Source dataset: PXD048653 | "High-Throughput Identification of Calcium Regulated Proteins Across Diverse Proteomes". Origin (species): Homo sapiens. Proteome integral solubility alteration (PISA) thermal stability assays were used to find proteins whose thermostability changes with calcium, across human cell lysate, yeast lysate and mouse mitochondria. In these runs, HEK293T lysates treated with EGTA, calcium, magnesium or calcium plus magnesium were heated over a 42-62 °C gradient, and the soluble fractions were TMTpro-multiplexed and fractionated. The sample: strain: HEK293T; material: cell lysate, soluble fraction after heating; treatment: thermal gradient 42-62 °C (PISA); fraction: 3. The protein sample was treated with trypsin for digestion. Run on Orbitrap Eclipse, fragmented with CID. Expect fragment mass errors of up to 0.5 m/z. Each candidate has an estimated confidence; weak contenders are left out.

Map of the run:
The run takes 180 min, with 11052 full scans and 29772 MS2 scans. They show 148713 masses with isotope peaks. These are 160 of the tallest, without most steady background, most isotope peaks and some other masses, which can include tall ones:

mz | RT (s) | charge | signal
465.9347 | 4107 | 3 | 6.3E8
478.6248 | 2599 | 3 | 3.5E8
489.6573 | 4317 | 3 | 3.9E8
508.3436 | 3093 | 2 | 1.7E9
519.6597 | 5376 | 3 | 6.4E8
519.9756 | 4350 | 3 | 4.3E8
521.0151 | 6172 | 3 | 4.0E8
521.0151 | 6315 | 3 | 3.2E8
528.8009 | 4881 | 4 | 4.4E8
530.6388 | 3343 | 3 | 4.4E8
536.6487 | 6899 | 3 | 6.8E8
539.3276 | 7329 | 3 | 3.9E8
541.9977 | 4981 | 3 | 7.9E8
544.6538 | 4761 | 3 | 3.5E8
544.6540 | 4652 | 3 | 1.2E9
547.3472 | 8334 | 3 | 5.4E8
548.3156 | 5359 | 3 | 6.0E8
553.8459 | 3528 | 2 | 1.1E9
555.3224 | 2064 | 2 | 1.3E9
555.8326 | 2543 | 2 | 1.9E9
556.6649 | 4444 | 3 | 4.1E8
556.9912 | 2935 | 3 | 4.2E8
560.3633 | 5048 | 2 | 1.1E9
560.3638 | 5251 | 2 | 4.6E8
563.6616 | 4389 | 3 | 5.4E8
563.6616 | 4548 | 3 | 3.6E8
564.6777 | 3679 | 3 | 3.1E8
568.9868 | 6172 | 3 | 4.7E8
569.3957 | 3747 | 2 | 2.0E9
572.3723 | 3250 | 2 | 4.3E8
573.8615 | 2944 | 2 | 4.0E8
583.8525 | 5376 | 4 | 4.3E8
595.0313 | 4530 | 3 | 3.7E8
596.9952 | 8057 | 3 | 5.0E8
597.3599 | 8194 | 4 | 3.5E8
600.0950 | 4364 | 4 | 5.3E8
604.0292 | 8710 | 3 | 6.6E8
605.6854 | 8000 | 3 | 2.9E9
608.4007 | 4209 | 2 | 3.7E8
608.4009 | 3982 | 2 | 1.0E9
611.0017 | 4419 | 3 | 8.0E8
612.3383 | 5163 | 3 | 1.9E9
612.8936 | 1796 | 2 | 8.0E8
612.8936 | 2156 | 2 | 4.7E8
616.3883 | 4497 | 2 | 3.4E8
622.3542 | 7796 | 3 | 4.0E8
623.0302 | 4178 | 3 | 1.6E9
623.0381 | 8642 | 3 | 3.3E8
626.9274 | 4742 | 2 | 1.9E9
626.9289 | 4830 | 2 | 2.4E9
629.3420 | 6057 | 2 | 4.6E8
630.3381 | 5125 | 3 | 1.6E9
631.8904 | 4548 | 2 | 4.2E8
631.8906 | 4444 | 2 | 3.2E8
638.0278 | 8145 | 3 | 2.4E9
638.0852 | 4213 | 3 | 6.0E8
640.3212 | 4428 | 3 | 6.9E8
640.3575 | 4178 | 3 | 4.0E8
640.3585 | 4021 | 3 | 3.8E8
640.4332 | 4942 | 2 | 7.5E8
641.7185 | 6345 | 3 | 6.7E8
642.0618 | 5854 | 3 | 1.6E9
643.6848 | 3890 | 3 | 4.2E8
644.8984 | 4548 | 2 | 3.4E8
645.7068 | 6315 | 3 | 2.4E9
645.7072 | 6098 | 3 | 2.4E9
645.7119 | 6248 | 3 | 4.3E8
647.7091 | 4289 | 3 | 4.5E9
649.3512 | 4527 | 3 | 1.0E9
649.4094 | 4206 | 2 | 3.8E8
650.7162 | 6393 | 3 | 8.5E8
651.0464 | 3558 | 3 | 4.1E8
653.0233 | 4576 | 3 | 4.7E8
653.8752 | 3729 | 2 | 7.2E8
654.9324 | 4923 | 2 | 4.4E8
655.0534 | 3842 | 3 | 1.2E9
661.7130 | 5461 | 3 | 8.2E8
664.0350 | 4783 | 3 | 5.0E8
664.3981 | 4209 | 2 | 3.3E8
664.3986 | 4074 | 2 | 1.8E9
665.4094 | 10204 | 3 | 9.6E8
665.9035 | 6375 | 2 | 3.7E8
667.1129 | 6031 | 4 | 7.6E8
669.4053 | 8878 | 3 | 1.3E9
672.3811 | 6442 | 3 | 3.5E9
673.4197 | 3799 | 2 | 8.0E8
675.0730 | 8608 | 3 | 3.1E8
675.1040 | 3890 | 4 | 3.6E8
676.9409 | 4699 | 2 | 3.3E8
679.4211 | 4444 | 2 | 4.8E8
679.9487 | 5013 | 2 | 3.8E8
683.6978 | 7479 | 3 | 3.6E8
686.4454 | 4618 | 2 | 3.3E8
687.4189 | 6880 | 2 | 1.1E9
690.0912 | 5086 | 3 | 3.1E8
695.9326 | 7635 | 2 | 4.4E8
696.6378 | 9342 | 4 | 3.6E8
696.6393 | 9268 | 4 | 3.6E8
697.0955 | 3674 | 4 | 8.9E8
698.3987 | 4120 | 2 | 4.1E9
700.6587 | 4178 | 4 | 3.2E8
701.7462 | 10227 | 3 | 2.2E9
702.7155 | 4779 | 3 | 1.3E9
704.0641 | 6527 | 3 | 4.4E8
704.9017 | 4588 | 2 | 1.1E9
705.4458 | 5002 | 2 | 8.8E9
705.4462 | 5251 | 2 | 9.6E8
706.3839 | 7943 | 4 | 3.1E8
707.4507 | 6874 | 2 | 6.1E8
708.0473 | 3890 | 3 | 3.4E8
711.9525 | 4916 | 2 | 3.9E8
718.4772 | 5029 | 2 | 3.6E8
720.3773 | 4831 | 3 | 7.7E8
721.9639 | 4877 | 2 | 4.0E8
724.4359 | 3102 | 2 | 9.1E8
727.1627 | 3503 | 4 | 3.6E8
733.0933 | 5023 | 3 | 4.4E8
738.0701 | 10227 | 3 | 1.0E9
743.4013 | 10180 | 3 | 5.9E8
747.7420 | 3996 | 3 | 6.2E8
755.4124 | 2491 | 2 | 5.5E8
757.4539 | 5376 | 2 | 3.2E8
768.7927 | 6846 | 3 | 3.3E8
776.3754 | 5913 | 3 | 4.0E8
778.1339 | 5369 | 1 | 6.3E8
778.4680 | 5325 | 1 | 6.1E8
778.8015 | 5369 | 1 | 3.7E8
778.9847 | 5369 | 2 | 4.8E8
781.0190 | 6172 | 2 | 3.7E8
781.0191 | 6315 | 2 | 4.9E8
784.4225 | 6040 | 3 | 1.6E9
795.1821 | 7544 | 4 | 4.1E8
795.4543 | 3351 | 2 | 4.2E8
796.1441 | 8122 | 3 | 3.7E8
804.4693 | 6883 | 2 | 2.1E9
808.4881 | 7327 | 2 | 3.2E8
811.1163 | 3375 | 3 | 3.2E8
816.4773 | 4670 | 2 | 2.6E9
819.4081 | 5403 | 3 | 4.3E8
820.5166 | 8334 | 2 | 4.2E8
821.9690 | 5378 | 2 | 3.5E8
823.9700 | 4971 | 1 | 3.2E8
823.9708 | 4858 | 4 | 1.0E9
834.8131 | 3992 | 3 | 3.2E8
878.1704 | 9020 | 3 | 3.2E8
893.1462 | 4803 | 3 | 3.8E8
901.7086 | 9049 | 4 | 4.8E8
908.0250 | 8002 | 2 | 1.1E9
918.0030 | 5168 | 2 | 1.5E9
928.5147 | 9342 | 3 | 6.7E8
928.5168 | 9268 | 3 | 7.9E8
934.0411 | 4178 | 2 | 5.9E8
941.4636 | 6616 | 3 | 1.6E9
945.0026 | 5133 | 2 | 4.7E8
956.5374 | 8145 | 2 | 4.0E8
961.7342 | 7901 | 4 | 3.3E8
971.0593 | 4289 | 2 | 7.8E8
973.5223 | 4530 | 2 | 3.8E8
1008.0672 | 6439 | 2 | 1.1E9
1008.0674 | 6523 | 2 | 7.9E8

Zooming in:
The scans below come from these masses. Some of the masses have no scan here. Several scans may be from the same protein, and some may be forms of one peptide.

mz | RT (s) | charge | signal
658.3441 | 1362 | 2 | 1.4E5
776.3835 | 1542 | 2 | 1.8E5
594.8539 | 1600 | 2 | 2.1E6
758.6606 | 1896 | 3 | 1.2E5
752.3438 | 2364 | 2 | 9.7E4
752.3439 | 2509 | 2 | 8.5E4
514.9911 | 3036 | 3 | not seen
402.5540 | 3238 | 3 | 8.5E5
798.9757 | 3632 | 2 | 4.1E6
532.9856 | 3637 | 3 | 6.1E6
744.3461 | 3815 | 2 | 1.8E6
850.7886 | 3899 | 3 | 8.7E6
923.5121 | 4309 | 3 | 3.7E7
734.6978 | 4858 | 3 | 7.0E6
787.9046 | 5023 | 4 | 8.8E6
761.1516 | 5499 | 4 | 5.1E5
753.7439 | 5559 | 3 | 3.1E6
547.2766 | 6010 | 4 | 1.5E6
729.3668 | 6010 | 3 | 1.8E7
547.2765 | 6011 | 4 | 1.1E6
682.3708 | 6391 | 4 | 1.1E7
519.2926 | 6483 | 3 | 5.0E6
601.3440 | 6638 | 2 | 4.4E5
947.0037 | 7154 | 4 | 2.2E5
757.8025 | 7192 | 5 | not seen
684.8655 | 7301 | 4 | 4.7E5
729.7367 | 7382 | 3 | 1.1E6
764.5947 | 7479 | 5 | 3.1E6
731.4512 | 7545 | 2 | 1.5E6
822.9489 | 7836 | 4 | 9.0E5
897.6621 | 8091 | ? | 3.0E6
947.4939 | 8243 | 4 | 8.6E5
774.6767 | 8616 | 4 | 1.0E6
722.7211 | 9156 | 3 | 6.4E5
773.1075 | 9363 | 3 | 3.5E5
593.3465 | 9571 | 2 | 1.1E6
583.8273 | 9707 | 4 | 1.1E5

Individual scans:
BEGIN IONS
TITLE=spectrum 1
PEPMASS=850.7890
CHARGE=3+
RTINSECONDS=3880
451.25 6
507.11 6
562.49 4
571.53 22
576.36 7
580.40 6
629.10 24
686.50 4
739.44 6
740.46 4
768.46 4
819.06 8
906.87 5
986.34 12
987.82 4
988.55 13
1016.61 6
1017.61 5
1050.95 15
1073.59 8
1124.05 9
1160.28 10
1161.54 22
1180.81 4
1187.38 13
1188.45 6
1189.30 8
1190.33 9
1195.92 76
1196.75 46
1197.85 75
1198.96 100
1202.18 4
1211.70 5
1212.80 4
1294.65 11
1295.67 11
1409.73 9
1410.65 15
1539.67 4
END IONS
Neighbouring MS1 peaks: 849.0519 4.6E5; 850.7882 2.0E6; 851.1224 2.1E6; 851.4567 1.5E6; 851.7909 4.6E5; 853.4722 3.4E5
Assignments: 451.25 [y1+] | 580.40 [y2+] | 571.53 [y4++] | 629.10 [y5++] | 686.50 [y6++] | 576.36 [b3+] | 739.44 [b4+] | 1016.61 [b6+] | 1294.65 [b8+] | 1409.73 [b9+] | 986.34 [b11++] | 1050.95 [b12++] | 1161.54 [b7-H2O+] | 740.46 [b4+ isotope] | 1017.61 [b6+ isotope] | 1295.67 [b8+ isotope]
Match: [TMTpro]-TGLYNYYDDEK[TMTpro]EK[TMTpro] [near certain, 99%]

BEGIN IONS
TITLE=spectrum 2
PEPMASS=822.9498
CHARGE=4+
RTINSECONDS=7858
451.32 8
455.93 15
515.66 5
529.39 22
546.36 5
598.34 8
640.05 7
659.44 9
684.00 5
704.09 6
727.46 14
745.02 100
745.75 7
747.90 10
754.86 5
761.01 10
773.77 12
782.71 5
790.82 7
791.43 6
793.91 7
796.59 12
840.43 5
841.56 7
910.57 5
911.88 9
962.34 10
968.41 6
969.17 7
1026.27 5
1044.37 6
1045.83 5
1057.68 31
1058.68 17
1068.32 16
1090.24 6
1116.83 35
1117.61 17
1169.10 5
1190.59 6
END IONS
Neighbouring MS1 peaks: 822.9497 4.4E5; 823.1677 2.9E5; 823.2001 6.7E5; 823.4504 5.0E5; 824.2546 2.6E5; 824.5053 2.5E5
Assignments: 640.05 [y8++] | 704.09 [y10++] | 790.82 [y12++] | 841.56 [y13++] | 962.34 [y15++] | 1068.32 [y17++] | 1116.83 [y18++] | 745.02 [y18+++] | 793.91 [y19+++] | 546.36 [b2+] | 659.44 [b3+] | 796.59 [b4+] | 910.57 [b5+] | 455.93 [b5++] | 1057.68 [b6+] | 684.00 [b9++] | 529.39 [b2-NH3+ or b6++] | 747.90 [b10++ or y11++] | 1058.68 [b6+ isotope]
Match: [TMTpro]-QLLHNFPPDQLTSSGAPFWSGPK[TMTpro]R [near certain, 99%]

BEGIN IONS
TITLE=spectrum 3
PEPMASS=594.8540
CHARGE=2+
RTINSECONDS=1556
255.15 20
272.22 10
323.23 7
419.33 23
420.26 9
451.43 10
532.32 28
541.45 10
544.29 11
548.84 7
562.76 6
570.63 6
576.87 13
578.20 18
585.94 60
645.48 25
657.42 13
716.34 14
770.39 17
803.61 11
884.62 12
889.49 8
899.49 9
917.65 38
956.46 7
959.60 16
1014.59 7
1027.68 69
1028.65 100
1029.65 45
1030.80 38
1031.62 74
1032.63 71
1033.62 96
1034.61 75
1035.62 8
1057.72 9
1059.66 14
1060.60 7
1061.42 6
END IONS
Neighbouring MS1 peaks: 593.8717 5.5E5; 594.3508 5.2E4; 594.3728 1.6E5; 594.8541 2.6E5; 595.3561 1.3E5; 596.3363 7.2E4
Assignments: 272.22 [y2+] | 544.29 [y5+] | 657.42 [y6+] | 770.39 [y7+] | 419.33 [b1+] | 532.32 [b2+] | 645.48 [b3+] | 716.34 [b4+] | 803.61 [b5+] | 917.65 [b6+] | 1014.59 [b7+] | 255.15 [y2-NH3+] | 899.49 [b6-H2O+] | 585.94 [parent-H2O++] | 420.26 [b1+ isotope]
Match: [TMTpro]-NILASNPR [near certain, 99%]

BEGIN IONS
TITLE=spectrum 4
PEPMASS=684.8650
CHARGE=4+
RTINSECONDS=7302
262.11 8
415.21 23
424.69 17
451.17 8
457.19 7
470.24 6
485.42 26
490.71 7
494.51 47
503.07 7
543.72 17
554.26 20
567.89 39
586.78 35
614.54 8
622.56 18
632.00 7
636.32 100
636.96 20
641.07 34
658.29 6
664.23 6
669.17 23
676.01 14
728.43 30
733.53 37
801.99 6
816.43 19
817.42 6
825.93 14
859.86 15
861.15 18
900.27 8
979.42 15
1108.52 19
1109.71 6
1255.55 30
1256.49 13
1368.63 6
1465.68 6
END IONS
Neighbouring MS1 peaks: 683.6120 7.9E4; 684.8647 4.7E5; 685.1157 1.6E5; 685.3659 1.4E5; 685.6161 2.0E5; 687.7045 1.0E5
Assignments: 262.11 [y2+] | 554.26 [y4+] | 669.17 [y5+] | 816.43 [y6+] | 979.42 [y7+] | 1108.52 [y8+] | 1255.55 [y9+] | 1368.63 [y10+] | 1465.68 [y11+] | 733.53 [y11++] | 801.99 [y12++] | 494.51 [b3++] | 567.89 [b4++] | 636.32 [b5++] | 543.72 [b8+++] | 586.78 [b9+++] | 641.07 [b10+++] | 728.43 [b12+++] | 825.93 [b14+++] | 485.42 [b3-H2O++] | 676.01 [y10-H2O++ or b6-H2O++] | 817.42 [y6+ isotope] | 1109.71 [y8+ isotope] | 1256.49 [y9+ isotope]
Match: [TMTpro]-LK[TMTpro]HFHPLFEYFDYESR [near certain, 99%]

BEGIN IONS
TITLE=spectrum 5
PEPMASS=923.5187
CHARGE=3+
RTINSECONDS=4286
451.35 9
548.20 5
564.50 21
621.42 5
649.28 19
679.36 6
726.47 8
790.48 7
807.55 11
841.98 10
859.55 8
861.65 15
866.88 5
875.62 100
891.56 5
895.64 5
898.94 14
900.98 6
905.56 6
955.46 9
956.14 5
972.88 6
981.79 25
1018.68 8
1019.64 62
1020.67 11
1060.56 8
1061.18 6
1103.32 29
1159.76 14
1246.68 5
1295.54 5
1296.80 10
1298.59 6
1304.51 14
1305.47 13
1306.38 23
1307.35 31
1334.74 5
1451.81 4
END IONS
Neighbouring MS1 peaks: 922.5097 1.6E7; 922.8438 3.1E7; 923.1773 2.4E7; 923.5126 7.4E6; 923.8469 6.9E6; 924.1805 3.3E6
Assignments: 451.35 [y1+] | 564.50 [y2+] | 679.36 [y3+] | 807.55 [y4+] | 1019.64 [y6+] | 1451.81 [y7+] | 726.47 [y7++] | 841.98 [y9++] | 898.94 [y10++] | 1060.56 [y13++] | 649.28 [b3+] | 859.55 [b5+] | 1246.68 [b8+] | 875.62 [b10++] | 981.79 [b12++] | 1103.32 [b14++] | 1159.76 [b15++] | 790.48 [y4-NH3+] | 905.56 [y5-NH3+] | 621.42 [a3+] | 955.46 [y11++ or b6-NH3+] | 1020.67 [y6+ isotope]
Match: [TMTpro]-ENTPLLNC[Carbamidomethyl]AK[TMTpro]PDQDIK[TMTpro] [near certain, 99%]

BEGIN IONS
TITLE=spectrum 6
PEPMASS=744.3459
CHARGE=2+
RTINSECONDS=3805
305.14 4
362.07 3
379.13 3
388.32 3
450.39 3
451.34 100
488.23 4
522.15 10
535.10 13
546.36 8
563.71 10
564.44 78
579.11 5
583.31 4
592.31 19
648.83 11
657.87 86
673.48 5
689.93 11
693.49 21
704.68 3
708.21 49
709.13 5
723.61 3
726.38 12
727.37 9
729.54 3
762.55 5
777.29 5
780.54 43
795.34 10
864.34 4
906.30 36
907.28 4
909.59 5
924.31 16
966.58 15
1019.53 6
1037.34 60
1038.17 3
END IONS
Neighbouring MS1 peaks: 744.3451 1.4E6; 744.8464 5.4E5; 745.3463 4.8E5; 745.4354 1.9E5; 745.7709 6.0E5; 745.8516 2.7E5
Assignments: 451.34 [y1+] | 564.44 [y2+] | 693.49 [y3+] | 780.54 [y4+] | 909.59 [y5+] | 966.58 [y6+] | 563.71 [y7++] | 592.31 [y8++] | 657.87 [y9++] | 305.14 [b2+] | 362.07 [b3+] | 522.15 [b4+] | 579.11 [b5+] | 708.21 [b6+] | 795.34 [b7+] | 924.31 [b8+] | 1037.34 [b9+] | 546.36 [y2-H2O+] | 762.55 [y4-H2O+] | 583.31 [y8-H2O++] | 648.83 [y9-H2O++] | 777.29 [b7-H2O+] | 906.30 [b8-H2O+] | 1019.53 [b9-H2O+] | 709.13 [b6+ isotope] | 907.28 [b8-H2O+ isotope] | 1038.17 [b9+ isotope]
Match: [Acetyl]-MMGC[Carbamidomethyl]GESELK[TMTpro] [near certain, 99%]

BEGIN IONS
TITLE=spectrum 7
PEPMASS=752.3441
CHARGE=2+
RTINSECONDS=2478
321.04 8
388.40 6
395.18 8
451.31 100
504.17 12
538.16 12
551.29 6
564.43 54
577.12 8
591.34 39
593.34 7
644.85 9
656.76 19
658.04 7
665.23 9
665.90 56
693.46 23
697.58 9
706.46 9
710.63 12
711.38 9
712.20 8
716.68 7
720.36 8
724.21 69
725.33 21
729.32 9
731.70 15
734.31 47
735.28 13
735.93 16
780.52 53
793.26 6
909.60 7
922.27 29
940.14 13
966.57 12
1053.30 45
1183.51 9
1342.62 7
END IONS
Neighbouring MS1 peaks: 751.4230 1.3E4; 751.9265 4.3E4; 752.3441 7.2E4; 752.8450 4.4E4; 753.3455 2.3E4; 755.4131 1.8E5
Relative to scan 6, the neutral mass is about 16.00 Da heavier. Shared peaks include scan 6's y1+, y2+, y3+, y4+, y5+ and y6+. Moved by the same mass, divided by the ion's charge: scan 6's b2+ to 321.04, b4+ to 538.16, b6+ to 724.21, b9+ to 1053.30, y9++ to 665.90.
Assignments: 451.31 [y1+] | 564.43 [y2+] | 693.46 [y3+] | 780.52 [y4+] | 909.60 [y5+] | 966.57 [y6+] | 1183.51 [y8+] | 665.90 [y9++] | 321.04 [b2+] | 538.16 [b4+] | 724.21 [b6+] | 1053.30 [b9+] | 577.12 [b5-H2O+] | 793.26 [b7-H2O+] | 922.27 [b8-H2O+] | 725.33 [b6+ isotope]
Match: [Acetyl]-MM[Oxidation]GC[Carbamidomethyl]GESELK[TMTpro] [very likely, 95%]; [Acetyl]-M[Oxidation]MGC[Carbamidomethyl]GESELK[TMTpro] [long shot, 5%]

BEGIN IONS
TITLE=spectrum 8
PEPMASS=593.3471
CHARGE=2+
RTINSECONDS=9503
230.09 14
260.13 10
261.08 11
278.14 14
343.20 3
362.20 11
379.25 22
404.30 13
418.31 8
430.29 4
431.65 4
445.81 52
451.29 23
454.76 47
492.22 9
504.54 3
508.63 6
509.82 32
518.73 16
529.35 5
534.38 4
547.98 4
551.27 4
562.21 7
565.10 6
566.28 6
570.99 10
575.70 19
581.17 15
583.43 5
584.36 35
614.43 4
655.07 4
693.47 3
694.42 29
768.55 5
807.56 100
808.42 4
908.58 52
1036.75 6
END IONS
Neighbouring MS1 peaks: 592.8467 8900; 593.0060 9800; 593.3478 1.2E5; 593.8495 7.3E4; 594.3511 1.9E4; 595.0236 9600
Assignments: 278.14 [y2+] | 379.25 [y3+] | 492.22 [y4+] | 768.55 [y6+] | 418.31 [b1+] | 581.17 [b2+] | 694.42 [b3+] | 807.56 [b4+] | 908.58 [b5+] | 1036.75 [b6+] | 260.13 [y2-H2O+] | 261.08 [y2-NH3+] | 362.20 [y3-NH3+] | 584.36 [parent-H2O++] | 808.42 [b4+ isotope]
Match: [TMTpro]-LYLLTQM [near certain, 99%]

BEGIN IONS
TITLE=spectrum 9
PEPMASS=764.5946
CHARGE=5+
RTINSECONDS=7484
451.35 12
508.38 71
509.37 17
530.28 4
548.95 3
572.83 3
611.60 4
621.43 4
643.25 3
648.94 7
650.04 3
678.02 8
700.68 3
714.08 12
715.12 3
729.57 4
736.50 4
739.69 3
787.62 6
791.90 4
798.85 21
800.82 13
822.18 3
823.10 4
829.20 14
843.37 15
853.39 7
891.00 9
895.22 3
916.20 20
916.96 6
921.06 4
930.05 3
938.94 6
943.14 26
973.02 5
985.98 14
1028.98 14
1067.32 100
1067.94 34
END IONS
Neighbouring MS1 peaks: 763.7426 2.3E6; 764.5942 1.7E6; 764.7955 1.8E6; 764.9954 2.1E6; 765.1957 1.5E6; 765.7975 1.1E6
Assignments: 451.35 [y1+] | 508.38 [y2+] | 621.43 [y3+] | 736.50 [y4+] | 787.62 [y10++] | 823.10 [b12++] | 916.20 [b14++] | 1028.98 [b24+++] | 1067.32 [b25+++] | 714.08 [b11++ or y9++] | 985.98 [y14-H2O++ or b23+++] | 509.37 [y2+ isotope]
Match: [TMTpro]-AVTLHDQGTAQW[Dioxidation]ADLSSQFYLREEDIGK[TMTpro] [long shot, 30%]

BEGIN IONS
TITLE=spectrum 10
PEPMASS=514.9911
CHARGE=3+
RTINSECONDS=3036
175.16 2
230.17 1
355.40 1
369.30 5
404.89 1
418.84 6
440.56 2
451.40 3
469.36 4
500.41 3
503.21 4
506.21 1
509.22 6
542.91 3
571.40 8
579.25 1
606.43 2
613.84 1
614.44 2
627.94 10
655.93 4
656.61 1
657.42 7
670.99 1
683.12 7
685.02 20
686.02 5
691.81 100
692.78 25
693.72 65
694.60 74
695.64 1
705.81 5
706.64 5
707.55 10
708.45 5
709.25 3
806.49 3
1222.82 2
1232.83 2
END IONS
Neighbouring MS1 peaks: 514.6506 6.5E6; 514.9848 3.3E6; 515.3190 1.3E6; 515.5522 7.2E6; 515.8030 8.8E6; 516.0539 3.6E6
Assignments: 606.43 [y5+] | 707.55 [y6+] | 806.49 [y7+] | 369.30 [b1++] | 418.84 [b2++] | 469.36 [b3++] | 542.91 [b4++] | 571.40 [b5++] | 627.94 [b6++] | 685.02 [b7++] | 509.22 [parent-H2O+++] | 708.45 [y6+ isotope]
Match: [TMTpro]-K[TMTpro]VTFGLNR [near certain, 99%]

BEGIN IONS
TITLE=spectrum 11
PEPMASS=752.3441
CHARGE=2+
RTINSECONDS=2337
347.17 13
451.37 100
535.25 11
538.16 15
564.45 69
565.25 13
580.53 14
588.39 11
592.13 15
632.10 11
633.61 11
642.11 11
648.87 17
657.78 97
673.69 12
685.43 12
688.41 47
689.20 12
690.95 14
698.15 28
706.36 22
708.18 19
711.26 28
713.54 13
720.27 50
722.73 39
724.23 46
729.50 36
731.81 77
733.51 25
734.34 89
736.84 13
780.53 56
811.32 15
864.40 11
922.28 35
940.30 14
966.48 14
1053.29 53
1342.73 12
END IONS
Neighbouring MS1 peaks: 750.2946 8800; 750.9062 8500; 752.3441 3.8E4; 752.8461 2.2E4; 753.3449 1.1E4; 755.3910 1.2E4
Same precursor as scan 7, but 2 min earlier. A modification may sit on another residue here, which would move the fragments between the two sites. The peaks in common include scan 7's b4+, b6+, b9+, y1+, y2+, y4+ and y6+.
Assignments: 451.37 [y1+] | 564.45 [y2+] | 780.53 [y4+] | 966.48 [y6+] | 657.78 [y9++] | 538.16 [b4+] | 724.23 [b6+] | 811.32 [b7+] | 940.30 [b8+] | 1053.29 [b9+] | 648.87 [y9-H2O++] | 922.28 [b8-H2O+] | 565.25 [y2+ isotope]
Match: [Acetyl]-M[Oxidation]MGC[Carbamidomethyl]GESELK[TMTpro] [likely, 80%]; [Acetyl]-MM[Oxidation]GC[Carbamidomethyl]GESELK[TMTpro] [long shot, 20%]

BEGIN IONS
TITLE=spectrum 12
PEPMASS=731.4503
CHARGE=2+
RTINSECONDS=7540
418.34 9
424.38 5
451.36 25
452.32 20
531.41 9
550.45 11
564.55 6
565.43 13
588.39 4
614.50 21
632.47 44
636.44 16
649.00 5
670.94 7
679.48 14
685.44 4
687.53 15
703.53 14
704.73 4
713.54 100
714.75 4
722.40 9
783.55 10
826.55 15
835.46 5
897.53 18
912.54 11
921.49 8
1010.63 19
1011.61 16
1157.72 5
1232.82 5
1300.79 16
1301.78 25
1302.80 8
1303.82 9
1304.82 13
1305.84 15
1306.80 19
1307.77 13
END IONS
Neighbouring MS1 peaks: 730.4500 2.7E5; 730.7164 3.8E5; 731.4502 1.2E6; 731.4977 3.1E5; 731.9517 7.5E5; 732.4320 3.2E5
Assignments: 451.36 [y1+] | 550.45 [y2+] | 679.48 [y3+] | 826.55 [y4+] | 897.53 [y5+] | 1010.63 [y6+] | 452.32 [b1+] | 565.43 [b2+] | 636.44 [b3+] | 783.55 [b4+] | 912.54 [b5+] | 424.38 [a1+] | 722.40 [parent-H2O++]
Match: [TMTpro]-FLAFEVK[TMTpro] [near certain, 99%]

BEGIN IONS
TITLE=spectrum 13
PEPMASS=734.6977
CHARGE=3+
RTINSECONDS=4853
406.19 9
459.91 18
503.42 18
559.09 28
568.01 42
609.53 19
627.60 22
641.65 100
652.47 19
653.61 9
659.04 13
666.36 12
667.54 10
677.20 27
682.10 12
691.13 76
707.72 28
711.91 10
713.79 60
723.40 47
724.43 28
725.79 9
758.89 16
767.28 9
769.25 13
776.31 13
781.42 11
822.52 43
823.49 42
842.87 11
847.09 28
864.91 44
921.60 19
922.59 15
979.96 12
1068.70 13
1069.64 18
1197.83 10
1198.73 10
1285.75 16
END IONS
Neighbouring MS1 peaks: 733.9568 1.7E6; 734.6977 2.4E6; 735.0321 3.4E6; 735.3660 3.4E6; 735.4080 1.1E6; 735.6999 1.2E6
Assignments: 406.19 [y4+] | 666.36 [y6+] | 723.40 [y7+] | 822.52 [y8+] | 921.60 [y9+] | 1068.70 [y10+] | 1197.83 [y11+] | 776.31 [y14++] | 652.47 [b3+] | 781.42 [b4+] | 459.91 [b5++] | 503.42 [b6++] | 568.01 [b7++] | 641.65 [b8++] | 691.13 [b9++] | 769.25 [b11++] | 842.87 [b12++] | 682.10 [b9-H2O++] | 653.61 [b3+ isotope] | 724.43 [y7+ isotope]
Match: [TMTpro]-M[Oxidation]AEEHSEFVVGFISGSR [near certain, 99%]

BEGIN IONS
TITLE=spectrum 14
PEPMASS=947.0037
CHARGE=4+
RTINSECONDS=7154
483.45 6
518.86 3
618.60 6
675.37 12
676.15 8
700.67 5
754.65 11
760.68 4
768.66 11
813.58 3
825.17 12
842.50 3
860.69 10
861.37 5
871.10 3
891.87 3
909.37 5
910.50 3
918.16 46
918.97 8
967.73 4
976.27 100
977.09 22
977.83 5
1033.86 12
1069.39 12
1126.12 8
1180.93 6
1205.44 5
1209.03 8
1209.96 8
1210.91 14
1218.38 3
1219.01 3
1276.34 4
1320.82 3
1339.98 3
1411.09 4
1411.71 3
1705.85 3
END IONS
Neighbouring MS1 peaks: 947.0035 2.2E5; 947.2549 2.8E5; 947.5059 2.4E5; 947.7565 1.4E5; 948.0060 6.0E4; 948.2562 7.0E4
Assignments: 700.67 [y13++] | 813.58 [y15++] | 976.27 [y19++] | 1069.39 [y21++] | 1339.98 [y25++] | 483.45 [b3++] | 518.86 [b4++] | 675.37 [b7++] | 768.66 [b8++] | 825.17 [b9++] | 860.69 [b10++] | 918.16 [b11++] | 1705.85 [b27++] | 861.37 [y17-H2O++] | 1033.86 [y20++ or b23+++]
Match: [TMTpro]-K[TMTpro]IDAAQNWLADPNGGPEGEEQIRGALAEAR [very likely, 90%]

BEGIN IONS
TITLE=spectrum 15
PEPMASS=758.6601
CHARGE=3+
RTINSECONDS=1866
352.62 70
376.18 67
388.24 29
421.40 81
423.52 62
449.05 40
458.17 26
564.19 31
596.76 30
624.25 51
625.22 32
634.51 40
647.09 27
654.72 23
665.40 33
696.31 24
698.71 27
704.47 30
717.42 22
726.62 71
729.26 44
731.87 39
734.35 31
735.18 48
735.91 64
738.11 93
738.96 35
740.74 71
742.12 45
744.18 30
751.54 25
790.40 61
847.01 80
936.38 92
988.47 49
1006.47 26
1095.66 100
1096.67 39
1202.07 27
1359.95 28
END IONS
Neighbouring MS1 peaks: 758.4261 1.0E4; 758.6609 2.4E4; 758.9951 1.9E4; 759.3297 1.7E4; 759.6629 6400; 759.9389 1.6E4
Assignments: 449.05 [y4+] | 564.19 [y5+] | 936.38 [y9+] | 376.18 [b1+] | 704.47 [b4+] | 388.24 [b5++] | 1006.47 [b7+] | 698.71 [b11++] | 790.40 [b13-H2O++] | 847.01 [b14-H2O++] | 634.51 [b9++ or y12++]
Match: [TMTpro]-APC[Carbamidomethyl]AAAC[Carbamidomethyl]TC[Carbamidomethyl]AGDSLDC[Carbamidomethyl]GGR [very likely, 90%]

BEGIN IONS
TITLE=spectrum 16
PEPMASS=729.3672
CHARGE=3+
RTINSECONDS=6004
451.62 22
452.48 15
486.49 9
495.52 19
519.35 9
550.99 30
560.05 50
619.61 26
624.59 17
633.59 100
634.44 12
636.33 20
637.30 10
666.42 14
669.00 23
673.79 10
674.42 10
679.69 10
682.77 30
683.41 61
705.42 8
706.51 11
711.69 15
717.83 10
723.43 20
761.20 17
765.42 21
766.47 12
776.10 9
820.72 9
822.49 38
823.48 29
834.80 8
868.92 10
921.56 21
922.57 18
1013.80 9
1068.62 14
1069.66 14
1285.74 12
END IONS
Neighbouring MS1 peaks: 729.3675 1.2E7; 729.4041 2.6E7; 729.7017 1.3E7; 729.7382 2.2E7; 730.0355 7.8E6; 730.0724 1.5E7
Against scan 13, the neutral mass is about 15.99 Da lighter. The peaks in common include scan 13's y6+, y7+, y8+, y9+, y10+ and y14++. Moved by the same mass, divided by the ion's charge: scan 13's b3+ to 636.33, b4+ to 765.42, b6++ to 495.52, b7++ to 560.05, b8++ to 633.59.
Assignments: 519.35 [y5+] | 666.42 [y6+] | 723.43 [y7+] | 822.49 [y8+] | 921.56 [y9+] | 1068.62 [y10+] | 711.69 [y13++] | 776.10 [y14++] | 636.33 [b3+] | 765.42 [b4+] | 495.52 [b6++] | 560.05 [b7++] | 633.59 [b8++] | 682.77 [b9++] | 761.20 [b11++] | 834.80 [b12++] | 705.42 [y7-H2O+] | 637.30 [b3+ isotope] | 766.47 [b4+ isotope]
Match: [TMTpro]-MAEEHSEFVVGFISGSR [near certain, 99%]

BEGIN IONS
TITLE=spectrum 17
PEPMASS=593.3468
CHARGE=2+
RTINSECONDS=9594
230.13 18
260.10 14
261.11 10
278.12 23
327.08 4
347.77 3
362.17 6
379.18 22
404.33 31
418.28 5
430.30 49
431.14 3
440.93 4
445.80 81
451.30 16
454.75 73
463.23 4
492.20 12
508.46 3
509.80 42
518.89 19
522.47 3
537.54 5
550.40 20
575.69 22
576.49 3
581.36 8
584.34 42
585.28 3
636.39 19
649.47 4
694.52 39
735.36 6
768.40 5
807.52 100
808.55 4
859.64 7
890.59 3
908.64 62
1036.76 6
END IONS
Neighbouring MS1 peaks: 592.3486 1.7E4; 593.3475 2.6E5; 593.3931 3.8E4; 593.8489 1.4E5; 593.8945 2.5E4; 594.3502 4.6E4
The same precursor as scan 8, but 2 min later. The peaks in common include that scan's b3+, b4+, b5+, b6+, y2+, y3+, y4+ and y6+.
Assignments: 278.12 [y2+] | 379.18 [y3+] | 492.20 [y4+] | 768.40 [y6+] | 418.28 [b1+] | 581.36 [b2+] | 694.52 [b3+] | 807.52 [b4+] | 908.64 [b5+] | 1036.76 [b6+] | 260.10 [y2-H2O+] | 362.17 [y3-NH3+] | 890.59 [b5-H2O+] | 584.34 [parent-H2O++] | 808.55 [b4+ isotope]
Match: [TMTpro]-LYLLTQM [near certain, 99%]

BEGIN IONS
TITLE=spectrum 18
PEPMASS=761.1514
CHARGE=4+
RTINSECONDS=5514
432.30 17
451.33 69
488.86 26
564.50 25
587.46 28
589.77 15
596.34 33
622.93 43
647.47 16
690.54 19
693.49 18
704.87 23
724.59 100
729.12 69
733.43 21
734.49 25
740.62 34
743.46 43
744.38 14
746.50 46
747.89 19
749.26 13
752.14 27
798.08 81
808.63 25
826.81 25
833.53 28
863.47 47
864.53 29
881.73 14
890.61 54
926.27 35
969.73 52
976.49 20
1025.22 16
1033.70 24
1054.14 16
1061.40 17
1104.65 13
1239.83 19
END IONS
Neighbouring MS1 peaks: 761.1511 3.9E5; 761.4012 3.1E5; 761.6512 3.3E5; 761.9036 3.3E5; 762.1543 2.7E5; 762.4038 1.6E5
Assignments: 451.33 [y1+] | 564.50 [y2+] | 693.49 [y3+] | 647.47 [y8++] | 704.87 [y9++] | 798.08 [y11++] | 833.53 [y12++] | 890.61 [y13++] | 926.27 [y14++] | 969.73 [y15++] | 1033.70 [y16++] | 734.49 [b4+] | 863.47 [b5+] | 976.49 [b6+] | 1104.65 [b7+] | 724.59 [b11++] | 1054.14 [b17++] | 1239.83 [b20++] | 881.73 [y13-H2O++] | 808.63 [b13-H2O++] | 864.53 [b5+ isotope]
Match: [TMTpro]-VSDQELQSANASVDDSRLEELK[TMTpro] [near certain, 99%]

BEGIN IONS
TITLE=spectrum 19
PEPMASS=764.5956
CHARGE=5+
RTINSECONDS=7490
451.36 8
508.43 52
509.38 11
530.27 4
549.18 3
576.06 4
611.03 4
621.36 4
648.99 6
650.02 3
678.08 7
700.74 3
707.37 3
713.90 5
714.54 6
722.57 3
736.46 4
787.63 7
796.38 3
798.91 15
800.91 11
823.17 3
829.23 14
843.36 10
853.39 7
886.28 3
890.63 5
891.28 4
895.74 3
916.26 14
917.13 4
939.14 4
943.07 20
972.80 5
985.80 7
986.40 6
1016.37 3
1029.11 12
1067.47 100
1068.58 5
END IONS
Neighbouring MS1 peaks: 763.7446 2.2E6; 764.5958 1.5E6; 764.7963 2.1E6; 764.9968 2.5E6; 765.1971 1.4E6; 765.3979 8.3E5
Assignments: 451.36 [y1+] | 508.43 [y2+] | 621.36 [y3+] | 736.46 [y4+] | 916.26 [b14++] | 509.38 [y2+ isotope]
Match: [TMTpro]-AVTLHDQGTAQW[Dioxidation]ADLSSQFYLREEDIGK[TMTpro] [likely, 75%]

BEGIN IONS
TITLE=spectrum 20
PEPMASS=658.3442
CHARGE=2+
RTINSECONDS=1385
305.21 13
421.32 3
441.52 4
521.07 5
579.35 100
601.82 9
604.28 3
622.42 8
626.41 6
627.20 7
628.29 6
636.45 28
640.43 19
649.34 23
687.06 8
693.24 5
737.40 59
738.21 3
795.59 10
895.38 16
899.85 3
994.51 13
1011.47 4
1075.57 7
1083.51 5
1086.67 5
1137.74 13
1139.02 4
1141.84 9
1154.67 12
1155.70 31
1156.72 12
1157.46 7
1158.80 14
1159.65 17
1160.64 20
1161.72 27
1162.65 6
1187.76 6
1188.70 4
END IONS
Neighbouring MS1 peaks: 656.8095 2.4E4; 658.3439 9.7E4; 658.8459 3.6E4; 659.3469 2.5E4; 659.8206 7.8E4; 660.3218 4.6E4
Assignments: 421.32 [y3+] | 579.35 [y5+] | 795.59 [y7+] | 622.42 [b3+] | 737.40 [b4+] | 895.38 [b6+] | 994.51 [b7+] | 305.21 [y2-NH3+] | 604.28 [b3-H2O+] | 649.34 [parent-H2O++] | 738.21 [b4+ isotope]
Match: [TMTpro]-SETDGTVFR [near certain, 98%]

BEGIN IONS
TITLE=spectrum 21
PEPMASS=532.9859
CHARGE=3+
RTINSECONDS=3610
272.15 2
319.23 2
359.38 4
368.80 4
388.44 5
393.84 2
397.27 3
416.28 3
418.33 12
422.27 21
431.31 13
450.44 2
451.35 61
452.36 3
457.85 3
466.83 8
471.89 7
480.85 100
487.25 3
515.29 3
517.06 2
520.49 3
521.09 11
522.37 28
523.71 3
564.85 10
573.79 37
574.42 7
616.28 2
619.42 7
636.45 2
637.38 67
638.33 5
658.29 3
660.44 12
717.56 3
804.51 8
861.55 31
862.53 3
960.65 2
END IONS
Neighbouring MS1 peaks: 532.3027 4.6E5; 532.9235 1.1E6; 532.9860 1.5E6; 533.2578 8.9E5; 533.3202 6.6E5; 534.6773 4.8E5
Assignments: 451.35 [y1+] | 522.37 [y2+] | 637.38 [y3+] | 319.23 [y3++] | 368.80 [y4++] | 397.27 [y5++] | 418.33 [b1+] | 660.44 [b3+] | 717.56 [b4+] | 804.51 [b5+] | 861.55 [b6+] | 431.31 [b6++] | 960.65 [b7+] | 480.85 [b7++] | 573.79 [b9++] | 619.42 [y3-H2O+] | 422.27 [b6-H2O++] | 471.89 [b7-H2O++] | 564.85 [b9-H2O++] | 452.36 [y1+ isotope] | 638.33 [y3+ isotope]
Match: [TMTpro]-ILEGSGVDAK[TMTpro] [near certain, 99%]

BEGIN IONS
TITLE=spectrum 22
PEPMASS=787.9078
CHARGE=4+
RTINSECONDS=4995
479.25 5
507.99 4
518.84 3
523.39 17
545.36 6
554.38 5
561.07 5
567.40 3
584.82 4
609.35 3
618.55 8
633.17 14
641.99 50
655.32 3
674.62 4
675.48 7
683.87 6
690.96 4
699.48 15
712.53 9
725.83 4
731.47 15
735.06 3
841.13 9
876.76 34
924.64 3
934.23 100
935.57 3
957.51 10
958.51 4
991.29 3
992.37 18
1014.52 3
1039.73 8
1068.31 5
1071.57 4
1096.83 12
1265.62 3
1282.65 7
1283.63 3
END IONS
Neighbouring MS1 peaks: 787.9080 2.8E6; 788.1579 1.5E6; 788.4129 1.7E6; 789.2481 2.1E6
Assignments: 545.36 [y4+] | 731.47 [y6+] | 957.51 [y8+] | 479.25 [y8++] | 1014.52 [y9+] | 507.99 [y9++] | 1071.57 [y10+] | 1282.65 [y12+] | 641.99 [y12++] | 699.48 [y13++] | 735.06 [y14++] | 518.84 [b4++] | 554.38 [b5++] | 618.55 [b6++] | 675.48 [b7++] | 841.13 [b9++] | 876.76 [b10++] | 934.23 [b11++] | 1039.73 [b13++] | 1068.31 [b14++] | 1096.83 [b15++] | 1265.62 [y12-NH3+] | 633.17 [y12-H2O++ or y12-NH3++] | 958.51 [y8+ isotope] | 1283.63 [y12+ isotope]
Match: [TMTpro]-K[TMTpro]IDAAQNW[Dioxidation]LADPNGGPEGEEQIR [very likely, 85%]

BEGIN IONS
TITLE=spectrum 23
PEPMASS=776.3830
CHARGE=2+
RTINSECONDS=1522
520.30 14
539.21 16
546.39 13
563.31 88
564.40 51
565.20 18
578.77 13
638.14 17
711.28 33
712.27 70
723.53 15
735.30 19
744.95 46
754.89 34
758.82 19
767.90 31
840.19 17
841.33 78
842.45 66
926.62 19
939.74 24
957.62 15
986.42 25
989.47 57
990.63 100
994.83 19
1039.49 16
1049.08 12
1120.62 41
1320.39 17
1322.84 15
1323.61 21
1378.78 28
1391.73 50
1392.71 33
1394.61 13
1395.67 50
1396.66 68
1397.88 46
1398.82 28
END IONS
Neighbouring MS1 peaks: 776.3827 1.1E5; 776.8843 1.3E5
Assignments: 563.31 [y5+] | 841.33 [y7+] | 711.28 [b3+] | 989.47 [b5+]
Match: [TMTpro]-QYDYDSSTIR [toss-up, 60%]

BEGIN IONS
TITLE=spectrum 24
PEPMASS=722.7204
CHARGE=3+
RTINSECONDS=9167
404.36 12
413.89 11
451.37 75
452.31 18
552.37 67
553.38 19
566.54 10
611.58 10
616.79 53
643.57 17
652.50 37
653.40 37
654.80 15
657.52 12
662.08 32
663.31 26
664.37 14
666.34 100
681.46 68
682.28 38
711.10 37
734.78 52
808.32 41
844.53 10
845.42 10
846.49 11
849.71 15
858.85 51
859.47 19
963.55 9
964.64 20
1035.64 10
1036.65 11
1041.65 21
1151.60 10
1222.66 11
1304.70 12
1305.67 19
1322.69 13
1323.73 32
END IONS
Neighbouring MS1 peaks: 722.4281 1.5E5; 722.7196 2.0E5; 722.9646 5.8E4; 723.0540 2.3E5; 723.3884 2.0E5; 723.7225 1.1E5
Assignments: nothing assigned
Match: no peptide assigned

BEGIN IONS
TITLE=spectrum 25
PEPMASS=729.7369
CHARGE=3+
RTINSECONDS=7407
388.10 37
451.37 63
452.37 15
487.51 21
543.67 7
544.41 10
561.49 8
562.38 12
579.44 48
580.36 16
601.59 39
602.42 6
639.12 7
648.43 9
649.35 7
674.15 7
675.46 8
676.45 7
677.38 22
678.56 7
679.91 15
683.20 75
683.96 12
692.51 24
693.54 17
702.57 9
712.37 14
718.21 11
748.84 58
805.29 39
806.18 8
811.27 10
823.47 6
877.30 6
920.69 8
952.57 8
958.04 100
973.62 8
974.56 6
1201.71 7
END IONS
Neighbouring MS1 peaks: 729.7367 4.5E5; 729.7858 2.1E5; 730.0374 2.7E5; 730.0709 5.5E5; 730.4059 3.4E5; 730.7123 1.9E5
Assignments: 451.37 [y1+] | 579.44 [y2+] | 692.51 [y3+] | 823.47 [y4+] | 648.43 [b3+] | 973.62 [b6+] | 487.51 [b6++] | 1201.71 [b8+] | 601.59 [b8++] | 683.20 [b9++] | 748.84 [b10++] | 805.29 [b11++] | 562.38 [y2-NH3+] | 675.46 [y3-NH3+] | 452.37 [y1+ isotope] | 580.36 [y2+ isotope] | 974.56 [b6+ isotope]
Match: [TMTpro]-QQSPEVLDYMLQK[TMTpro] [near certain, 99%]

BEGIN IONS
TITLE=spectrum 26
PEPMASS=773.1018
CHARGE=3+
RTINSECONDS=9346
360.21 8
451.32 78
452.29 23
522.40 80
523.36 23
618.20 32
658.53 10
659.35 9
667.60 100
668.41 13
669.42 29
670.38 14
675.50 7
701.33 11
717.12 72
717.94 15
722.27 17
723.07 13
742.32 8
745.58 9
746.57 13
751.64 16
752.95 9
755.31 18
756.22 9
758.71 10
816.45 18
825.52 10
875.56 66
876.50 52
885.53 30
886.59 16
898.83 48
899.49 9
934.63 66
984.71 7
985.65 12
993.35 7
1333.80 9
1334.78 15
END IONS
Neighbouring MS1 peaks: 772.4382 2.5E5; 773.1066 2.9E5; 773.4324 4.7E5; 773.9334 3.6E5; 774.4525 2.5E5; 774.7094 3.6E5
Assignments: 451.32 [y1+] | 522.40 [y2+] | 669.42 [y3+] | 885.53 [y5+] | 984.71 [y6+] | 722.27 [y10++] | 675.50 [b4+] | 746.57 [b5+] | 875.56 [b6+] | 618.20 [b9++] | 1333.80 [b10+] | 667.60 [b10++] | 717.12 [b11++] | 898.83 [b14++] | 658.53 [b10-H2O++] | 758.71 [b12-H2O++] | 452.29 [y1+ isotope] | 523.36 [y2+ isotope] | 670.38 [y3+ isotope] | 886.59 [y5+ isotope]
Match: [TMTpro]-VASLAEPDFVVTDFAK[TMTpro] [near certain, 99%]

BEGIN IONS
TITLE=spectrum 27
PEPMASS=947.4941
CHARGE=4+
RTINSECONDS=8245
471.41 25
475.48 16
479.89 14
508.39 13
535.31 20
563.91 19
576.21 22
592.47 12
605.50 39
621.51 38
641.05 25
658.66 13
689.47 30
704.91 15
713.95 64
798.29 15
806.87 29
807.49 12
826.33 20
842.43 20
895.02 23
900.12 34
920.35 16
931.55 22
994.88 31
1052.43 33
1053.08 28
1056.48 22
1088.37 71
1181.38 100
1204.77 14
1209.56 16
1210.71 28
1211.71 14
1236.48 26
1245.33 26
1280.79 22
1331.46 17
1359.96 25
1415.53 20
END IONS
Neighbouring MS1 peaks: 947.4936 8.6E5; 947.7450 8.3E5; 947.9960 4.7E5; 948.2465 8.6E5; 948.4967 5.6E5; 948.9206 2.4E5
Assignments: 508.39 [y2+] | 621.51 [y3+] | 895.02 [y12++] | 1052.43 [y15++] | 1088.37 [y16++] | 1245.33 [y18++] | 1331.46 [y20++] | 1359.96 [y21++] | 475.48 [b2+] | 689.47 [b4+] | 471.41 [b6++] | 535.31 [b7++] | 563.91 [b8++] | 806.87 [b12++] | 900.12 [b14++] | 1056.48 [b25+++] | 1209.56 [b9-H2O+] | 1210.71 [b9-NH3+] | 576.21 [b3+ or y7++] | 713.95 [b11++ or y9++] | 994.88 [y14++ or y6+] | 1181.38 [y17++ or b19++] | 1280.79 [y19++ or b10-H2O+] | 1211.71 [b9-NH3+ isotope]
Match: [TMTpro]-AVTLHDQGTAQWADLSSQFYLREEDIGK[TMTpro] [near certain, 99%]

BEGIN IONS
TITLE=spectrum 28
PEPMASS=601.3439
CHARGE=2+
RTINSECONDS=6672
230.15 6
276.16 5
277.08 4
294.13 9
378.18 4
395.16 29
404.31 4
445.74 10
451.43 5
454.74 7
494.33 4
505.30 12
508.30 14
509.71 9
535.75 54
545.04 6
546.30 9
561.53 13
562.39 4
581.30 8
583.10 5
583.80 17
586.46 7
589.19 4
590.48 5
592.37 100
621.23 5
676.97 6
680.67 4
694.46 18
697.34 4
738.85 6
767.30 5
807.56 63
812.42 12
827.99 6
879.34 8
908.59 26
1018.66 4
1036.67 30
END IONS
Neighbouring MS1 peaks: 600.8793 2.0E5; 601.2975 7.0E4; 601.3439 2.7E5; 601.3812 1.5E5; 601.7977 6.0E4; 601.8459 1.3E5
Against scan 8, this peptide measures about 15.99 Da heavier. Recurring here: scan 8's b2+, b3+, b4+, b5+ and b6+. Shifted by that mass: that scan's y2+ to 294.13, y3+ to 395.16, y4+ to 508.30.
Assignments: 294.13 [y2+] | 395.16 [y3+] | 508.30 [y4+] | 621.23 [y5+] | 581.30 [b2+] | 694.46 [b3+] | 807.56 [b4+] | 908.59 [b5+] | 1036.67 [b6+] | 276.16 [y2-H2O+] | 378.18 [y3-NH3+] | 767.30 [y6-NH3+] | 1018.66 [b6-H2O+] | 592.37 [parent-H2O++]
Match: [TMTpro]-LYLLTQM[Oxidation] [near certain, 99%]

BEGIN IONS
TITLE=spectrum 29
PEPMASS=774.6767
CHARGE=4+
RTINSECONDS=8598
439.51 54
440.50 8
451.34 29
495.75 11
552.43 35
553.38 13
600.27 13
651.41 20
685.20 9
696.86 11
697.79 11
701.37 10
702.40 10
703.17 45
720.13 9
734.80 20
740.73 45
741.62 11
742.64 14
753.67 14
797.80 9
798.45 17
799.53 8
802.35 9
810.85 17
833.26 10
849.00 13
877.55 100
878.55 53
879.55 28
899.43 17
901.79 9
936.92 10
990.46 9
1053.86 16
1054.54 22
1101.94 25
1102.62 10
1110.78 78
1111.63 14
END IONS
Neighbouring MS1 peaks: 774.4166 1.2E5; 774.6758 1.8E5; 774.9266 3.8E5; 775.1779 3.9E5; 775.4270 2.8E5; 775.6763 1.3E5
Assignments: 451.34 [y1+] | 552.43 [y2+] | 651.41 [y3+] | 877.55 [y5+] | 439.51 [y5++] | 740.73 [y8++] | 600.27 [b6+] | 1053.86 [b17++] | 553.38 [y2+ isotope] | 878.55 [y5+ isotope]
Match: SALQSINEWAAQTTDGK[TMTpro]LPEVTK[TMTpro] [very likely, 90%]

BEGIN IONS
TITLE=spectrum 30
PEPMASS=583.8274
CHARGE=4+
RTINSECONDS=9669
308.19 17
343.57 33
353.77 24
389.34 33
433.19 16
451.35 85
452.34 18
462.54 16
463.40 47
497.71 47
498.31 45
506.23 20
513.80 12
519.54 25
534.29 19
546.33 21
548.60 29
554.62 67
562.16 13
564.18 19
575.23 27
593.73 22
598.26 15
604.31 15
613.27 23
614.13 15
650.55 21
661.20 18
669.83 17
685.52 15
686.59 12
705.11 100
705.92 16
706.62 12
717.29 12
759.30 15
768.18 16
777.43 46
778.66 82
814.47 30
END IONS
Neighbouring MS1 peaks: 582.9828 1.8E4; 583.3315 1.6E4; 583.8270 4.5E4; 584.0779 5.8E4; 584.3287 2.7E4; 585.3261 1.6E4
Assignments: 451.35 [y1+] | 598.26 [y2+] | 685.52 [y3+] | 554.62 [y7++] | 705.11 [y10++] | 778.66 [y11++] | 433.19 [b1+] | 546.33 [b2+] | 777.43 [b4+] | 613.27 [b8++] | 669.83 [b9++] | 768.18 [b11++] | 604.31 [y8++ or b8-H2O++] | 452.34 [y1+ isotope]
Match: [TMTpro]-QIC[Carbamidomethyl]AFSDVLPVLSM[Oxidation]K[TMTpro] [near certain, 99%]

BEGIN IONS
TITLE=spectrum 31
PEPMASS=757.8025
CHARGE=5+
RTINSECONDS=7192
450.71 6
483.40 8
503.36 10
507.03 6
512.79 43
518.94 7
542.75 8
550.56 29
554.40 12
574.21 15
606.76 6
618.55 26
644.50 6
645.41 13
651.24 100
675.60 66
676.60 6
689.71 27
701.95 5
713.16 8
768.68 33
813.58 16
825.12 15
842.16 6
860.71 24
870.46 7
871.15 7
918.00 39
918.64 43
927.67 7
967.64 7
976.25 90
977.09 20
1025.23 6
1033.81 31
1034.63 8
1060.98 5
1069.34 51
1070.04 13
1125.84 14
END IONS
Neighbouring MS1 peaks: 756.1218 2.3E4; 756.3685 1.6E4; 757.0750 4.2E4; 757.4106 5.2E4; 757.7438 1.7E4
Same neutral mass as scan 14, at another charge. Shared peaks include that scan's b7++, b8++, b9++, b10++, b11++, y15++, y19++ and y21++.
Assignments: 813.58 [y15++] | 842.16 [y16++] | 870.46 [y17++] | 927.67 [y18++] | 976.25 [y19++] | 651.24 [y19+++] | 689.71 [y20+++] | 1069.34 [y21++] | 713.16 [y21+++] | 1125.84 [y22++] | 483.40 [b3++] | 518.94 [b4++] | 554.40 [b5++] | 618.55 [b6++] | 675.60 [b7++] | 768.68 [b8++] | 825.12 [b9++] | 860.71 [b10++] | 918.00 [b11++] | 1033.81 [y20++ or b23+++]
Match: [TMTpro]-K[TMTpro]IDAAQNWLADPNGGPEGEEQIRGALAEAR [very likely, 90%]

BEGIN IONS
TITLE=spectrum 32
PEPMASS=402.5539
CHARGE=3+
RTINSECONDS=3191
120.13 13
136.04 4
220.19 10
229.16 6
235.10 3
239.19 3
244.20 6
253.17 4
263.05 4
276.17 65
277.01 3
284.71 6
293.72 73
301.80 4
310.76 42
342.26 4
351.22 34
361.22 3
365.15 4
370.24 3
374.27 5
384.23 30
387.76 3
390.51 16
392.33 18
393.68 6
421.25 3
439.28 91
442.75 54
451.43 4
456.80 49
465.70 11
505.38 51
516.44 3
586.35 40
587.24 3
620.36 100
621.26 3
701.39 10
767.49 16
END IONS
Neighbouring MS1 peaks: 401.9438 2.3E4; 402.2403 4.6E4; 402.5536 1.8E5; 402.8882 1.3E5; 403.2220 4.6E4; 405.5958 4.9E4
Assignments: 276.17 [y2+] | 439.28 [y3+] | 220.19 [y3++] | 586.35 [y4+] | 293.72 [y4++] | 701.39 [y5+] | 351.22 [y5++] | 392.33 [b1+] | 505.38 [b2+] | 620.36 [b3+] | 310.76 [b3++] | 767.49 [b4+] | 384.23 [b4++] | 465.70 [b5++] | 516.44 [b6++] | 421.25 [y3-H2O+] | 284.71 [y4-H2O++] | 342.26 [y5-H2O++] | 456.80 [b5-H2O++] | 120.13 [imm F] | 136.04 [imm Y] | 587.24 [y4+ isotope] | 621.26 [b3+ isotope]
Match: [TMTpro]-SLDFYTR [near certain, 99%]

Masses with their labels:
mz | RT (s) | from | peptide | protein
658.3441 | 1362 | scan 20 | [TMTpro]-SETDGTVFR | RWDD3
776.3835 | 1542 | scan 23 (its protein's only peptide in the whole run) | [TMTpro]-QYDYDSSTIR (uncertain) | NIBAN1, if the peptide is right (rests on one peptide)
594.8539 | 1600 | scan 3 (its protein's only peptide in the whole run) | [TMTpro]-NILASNPR | ASF1B (or a close relative) (rests on one peptide)
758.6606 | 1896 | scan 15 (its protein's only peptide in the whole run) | [TMTpro]-APC[Carbamidomethyl]AAAC[Carbamidomethyl]TC[Carbamidomethyl]AGDSLDC[Carbamidomethyl]GGR | LRIG1 (rests on one peptide)
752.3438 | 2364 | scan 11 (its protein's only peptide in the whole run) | [Acetyl]-M[Oxidation]MGC[Carbamidomethyl]GESELK[TMTpro] (site uncertain) | PPP1R35 (rests on one peptide)
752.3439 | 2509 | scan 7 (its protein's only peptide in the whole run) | [Acetyl]-MM[Oxidation]GC[Carbamidomethyl]GESELK[TMTpro] (site uncertain) | PPP1R35 (rests on one peptide)
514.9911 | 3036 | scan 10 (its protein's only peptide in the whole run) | [TMTpro]-K[TMTpro]VTFGLNR | RRP1B (rests on one peptide)
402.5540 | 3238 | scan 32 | [TMTpro]-SLDFYTR | GLO1
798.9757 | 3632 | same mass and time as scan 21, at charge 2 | [TMTpro]-ILEGSGVDAK[TMTpro] | TCAF1
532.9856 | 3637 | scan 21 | [TMTpro]-ILEGSGVDAK[TMTpro] | TCAF1
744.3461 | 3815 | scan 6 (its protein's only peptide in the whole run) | [Acetyl]-MMGC[Carbamidomethyl]GESELK[TMTpro] | PPP1R35 (rests on one peptide)
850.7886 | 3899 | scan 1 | [TMTpro]-TGLYNYYDDEK[TMTpro]EK[TMTpro] | SERPINH1
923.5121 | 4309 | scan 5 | [TMTpro]-ENTPLLNC[Carbamidomethyl]AK[TMTpro]PDQDIK[TMTpro] | EFNB2
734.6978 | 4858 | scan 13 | [TMTpro]-M[Oxidation]AEEHSEFVVGFISGSR | UMPS
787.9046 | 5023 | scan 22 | [TMTpro]-K[TMTpro]IDAAQNW[Dioxidation]LADPNGGPEGEEQIR | VCL
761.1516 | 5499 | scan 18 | [TMTpro]-VSDQELQSANASVDDSRLEELK[TMTpro] | UBA1
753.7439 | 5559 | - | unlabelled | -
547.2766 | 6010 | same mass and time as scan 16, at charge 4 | [TMTpro]-MAEEHSEFVVGFISGSR | UMPS
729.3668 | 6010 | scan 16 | [TMTpro]-MAEEHSEFVVGFISGSR | UMPS
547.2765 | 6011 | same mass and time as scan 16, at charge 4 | [TMTpro]-MAEEHSEFVVGFISGSR | UMPS
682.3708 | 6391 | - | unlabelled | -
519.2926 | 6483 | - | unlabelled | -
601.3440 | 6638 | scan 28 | [TMTpro]-LYLLTQM[Oxidation] | TCAF1
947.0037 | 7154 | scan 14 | [TMTpro]-K[TMTpro]IDAAQNWLADPNGGPEGEEQIRGALAEAR | VCL
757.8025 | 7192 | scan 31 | [TMTpro]-K[TMTpro]IDAAQNWLADPNGGPEGEEQIRGALAEAR | VCL
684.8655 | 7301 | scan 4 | [TMTpro]-LK[TMTpro]HFHPLFEYFDYESR | VPS35
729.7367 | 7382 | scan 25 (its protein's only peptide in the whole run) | [TMTpro]-QQSPEVLDYMLQK[TMTpro] | PRR14L (rests on one peptide)
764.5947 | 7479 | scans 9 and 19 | [TMTpro]-AVTLHDQGTAQW[Dioxidation]ADLSSQFYLREEDIGK[TMTpro] (uncertain) | UBA1, if the peptide is right
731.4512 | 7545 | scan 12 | [TMTpro]-FLAFEVK[TMTpro] | RWDD3
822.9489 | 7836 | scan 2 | [TMTpro]-QLLHNFPPDQLTSSGAPFWSGPK[TMTpro]R | UBA1
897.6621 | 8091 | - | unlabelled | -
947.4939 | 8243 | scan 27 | [TMTpro]-AVTLHDQGTAQWADLSSQFYLREEDIGK[TMTpro] | UBA1
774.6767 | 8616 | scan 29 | SALQSINEWAAQTTDGK[TMTpro]LPEVTK[TMTpro] | SERPINH1
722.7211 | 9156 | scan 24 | unlabelled | -
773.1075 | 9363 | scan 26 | [TMTpro]-VASLAEPDFVVTDFAK[TMTpro] | UBA1
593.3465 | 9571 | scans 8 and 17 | [TMTpro]-LYLLTQM | TCAF1
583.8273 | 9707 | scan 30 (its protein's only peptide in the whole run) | [TMTpro]-QIC[Carbamidomethyl]AFSDVLPVLSM[Oxidation]K[TMTpro] | AAR2 (rests on one peptide)

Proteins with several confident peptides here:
- Scans 1 and 29: 2 peptides of Serpin H1 (SERPINH1, P50454). These scans cover residues 168-190 and 240-252 of its 418 residues.
- Scans 2, 18, 26 and 27: 4 peptides of Ubiquitin-like modifier-activating enzyme 1 (UBA1, P22314). These scans cover residues 98-125, 307-322, 724-747 and 809-830 of its 1058 residues. Scans 9 and 19 may belong here too.
- Scans 8, 17, 21 and 28: 2 peptides of TRPM8 channel-associated factor 1 (TCAF1, Q9Y4C2). These scans cover residues 104-113 and 913-919 of its 921 residues.
- Scans 12 and 20: 2 peptides of RWD domain-containing protein 3 (RWDD3, Q9Y3V2). These scans cover residues 28-36 and 231-237 of its 267 residues.
- Scans 14, 22 and 31: 2 peptides of Vinculin (VCL, P18206). These scans cover residues 387-416 of its 1134 residues.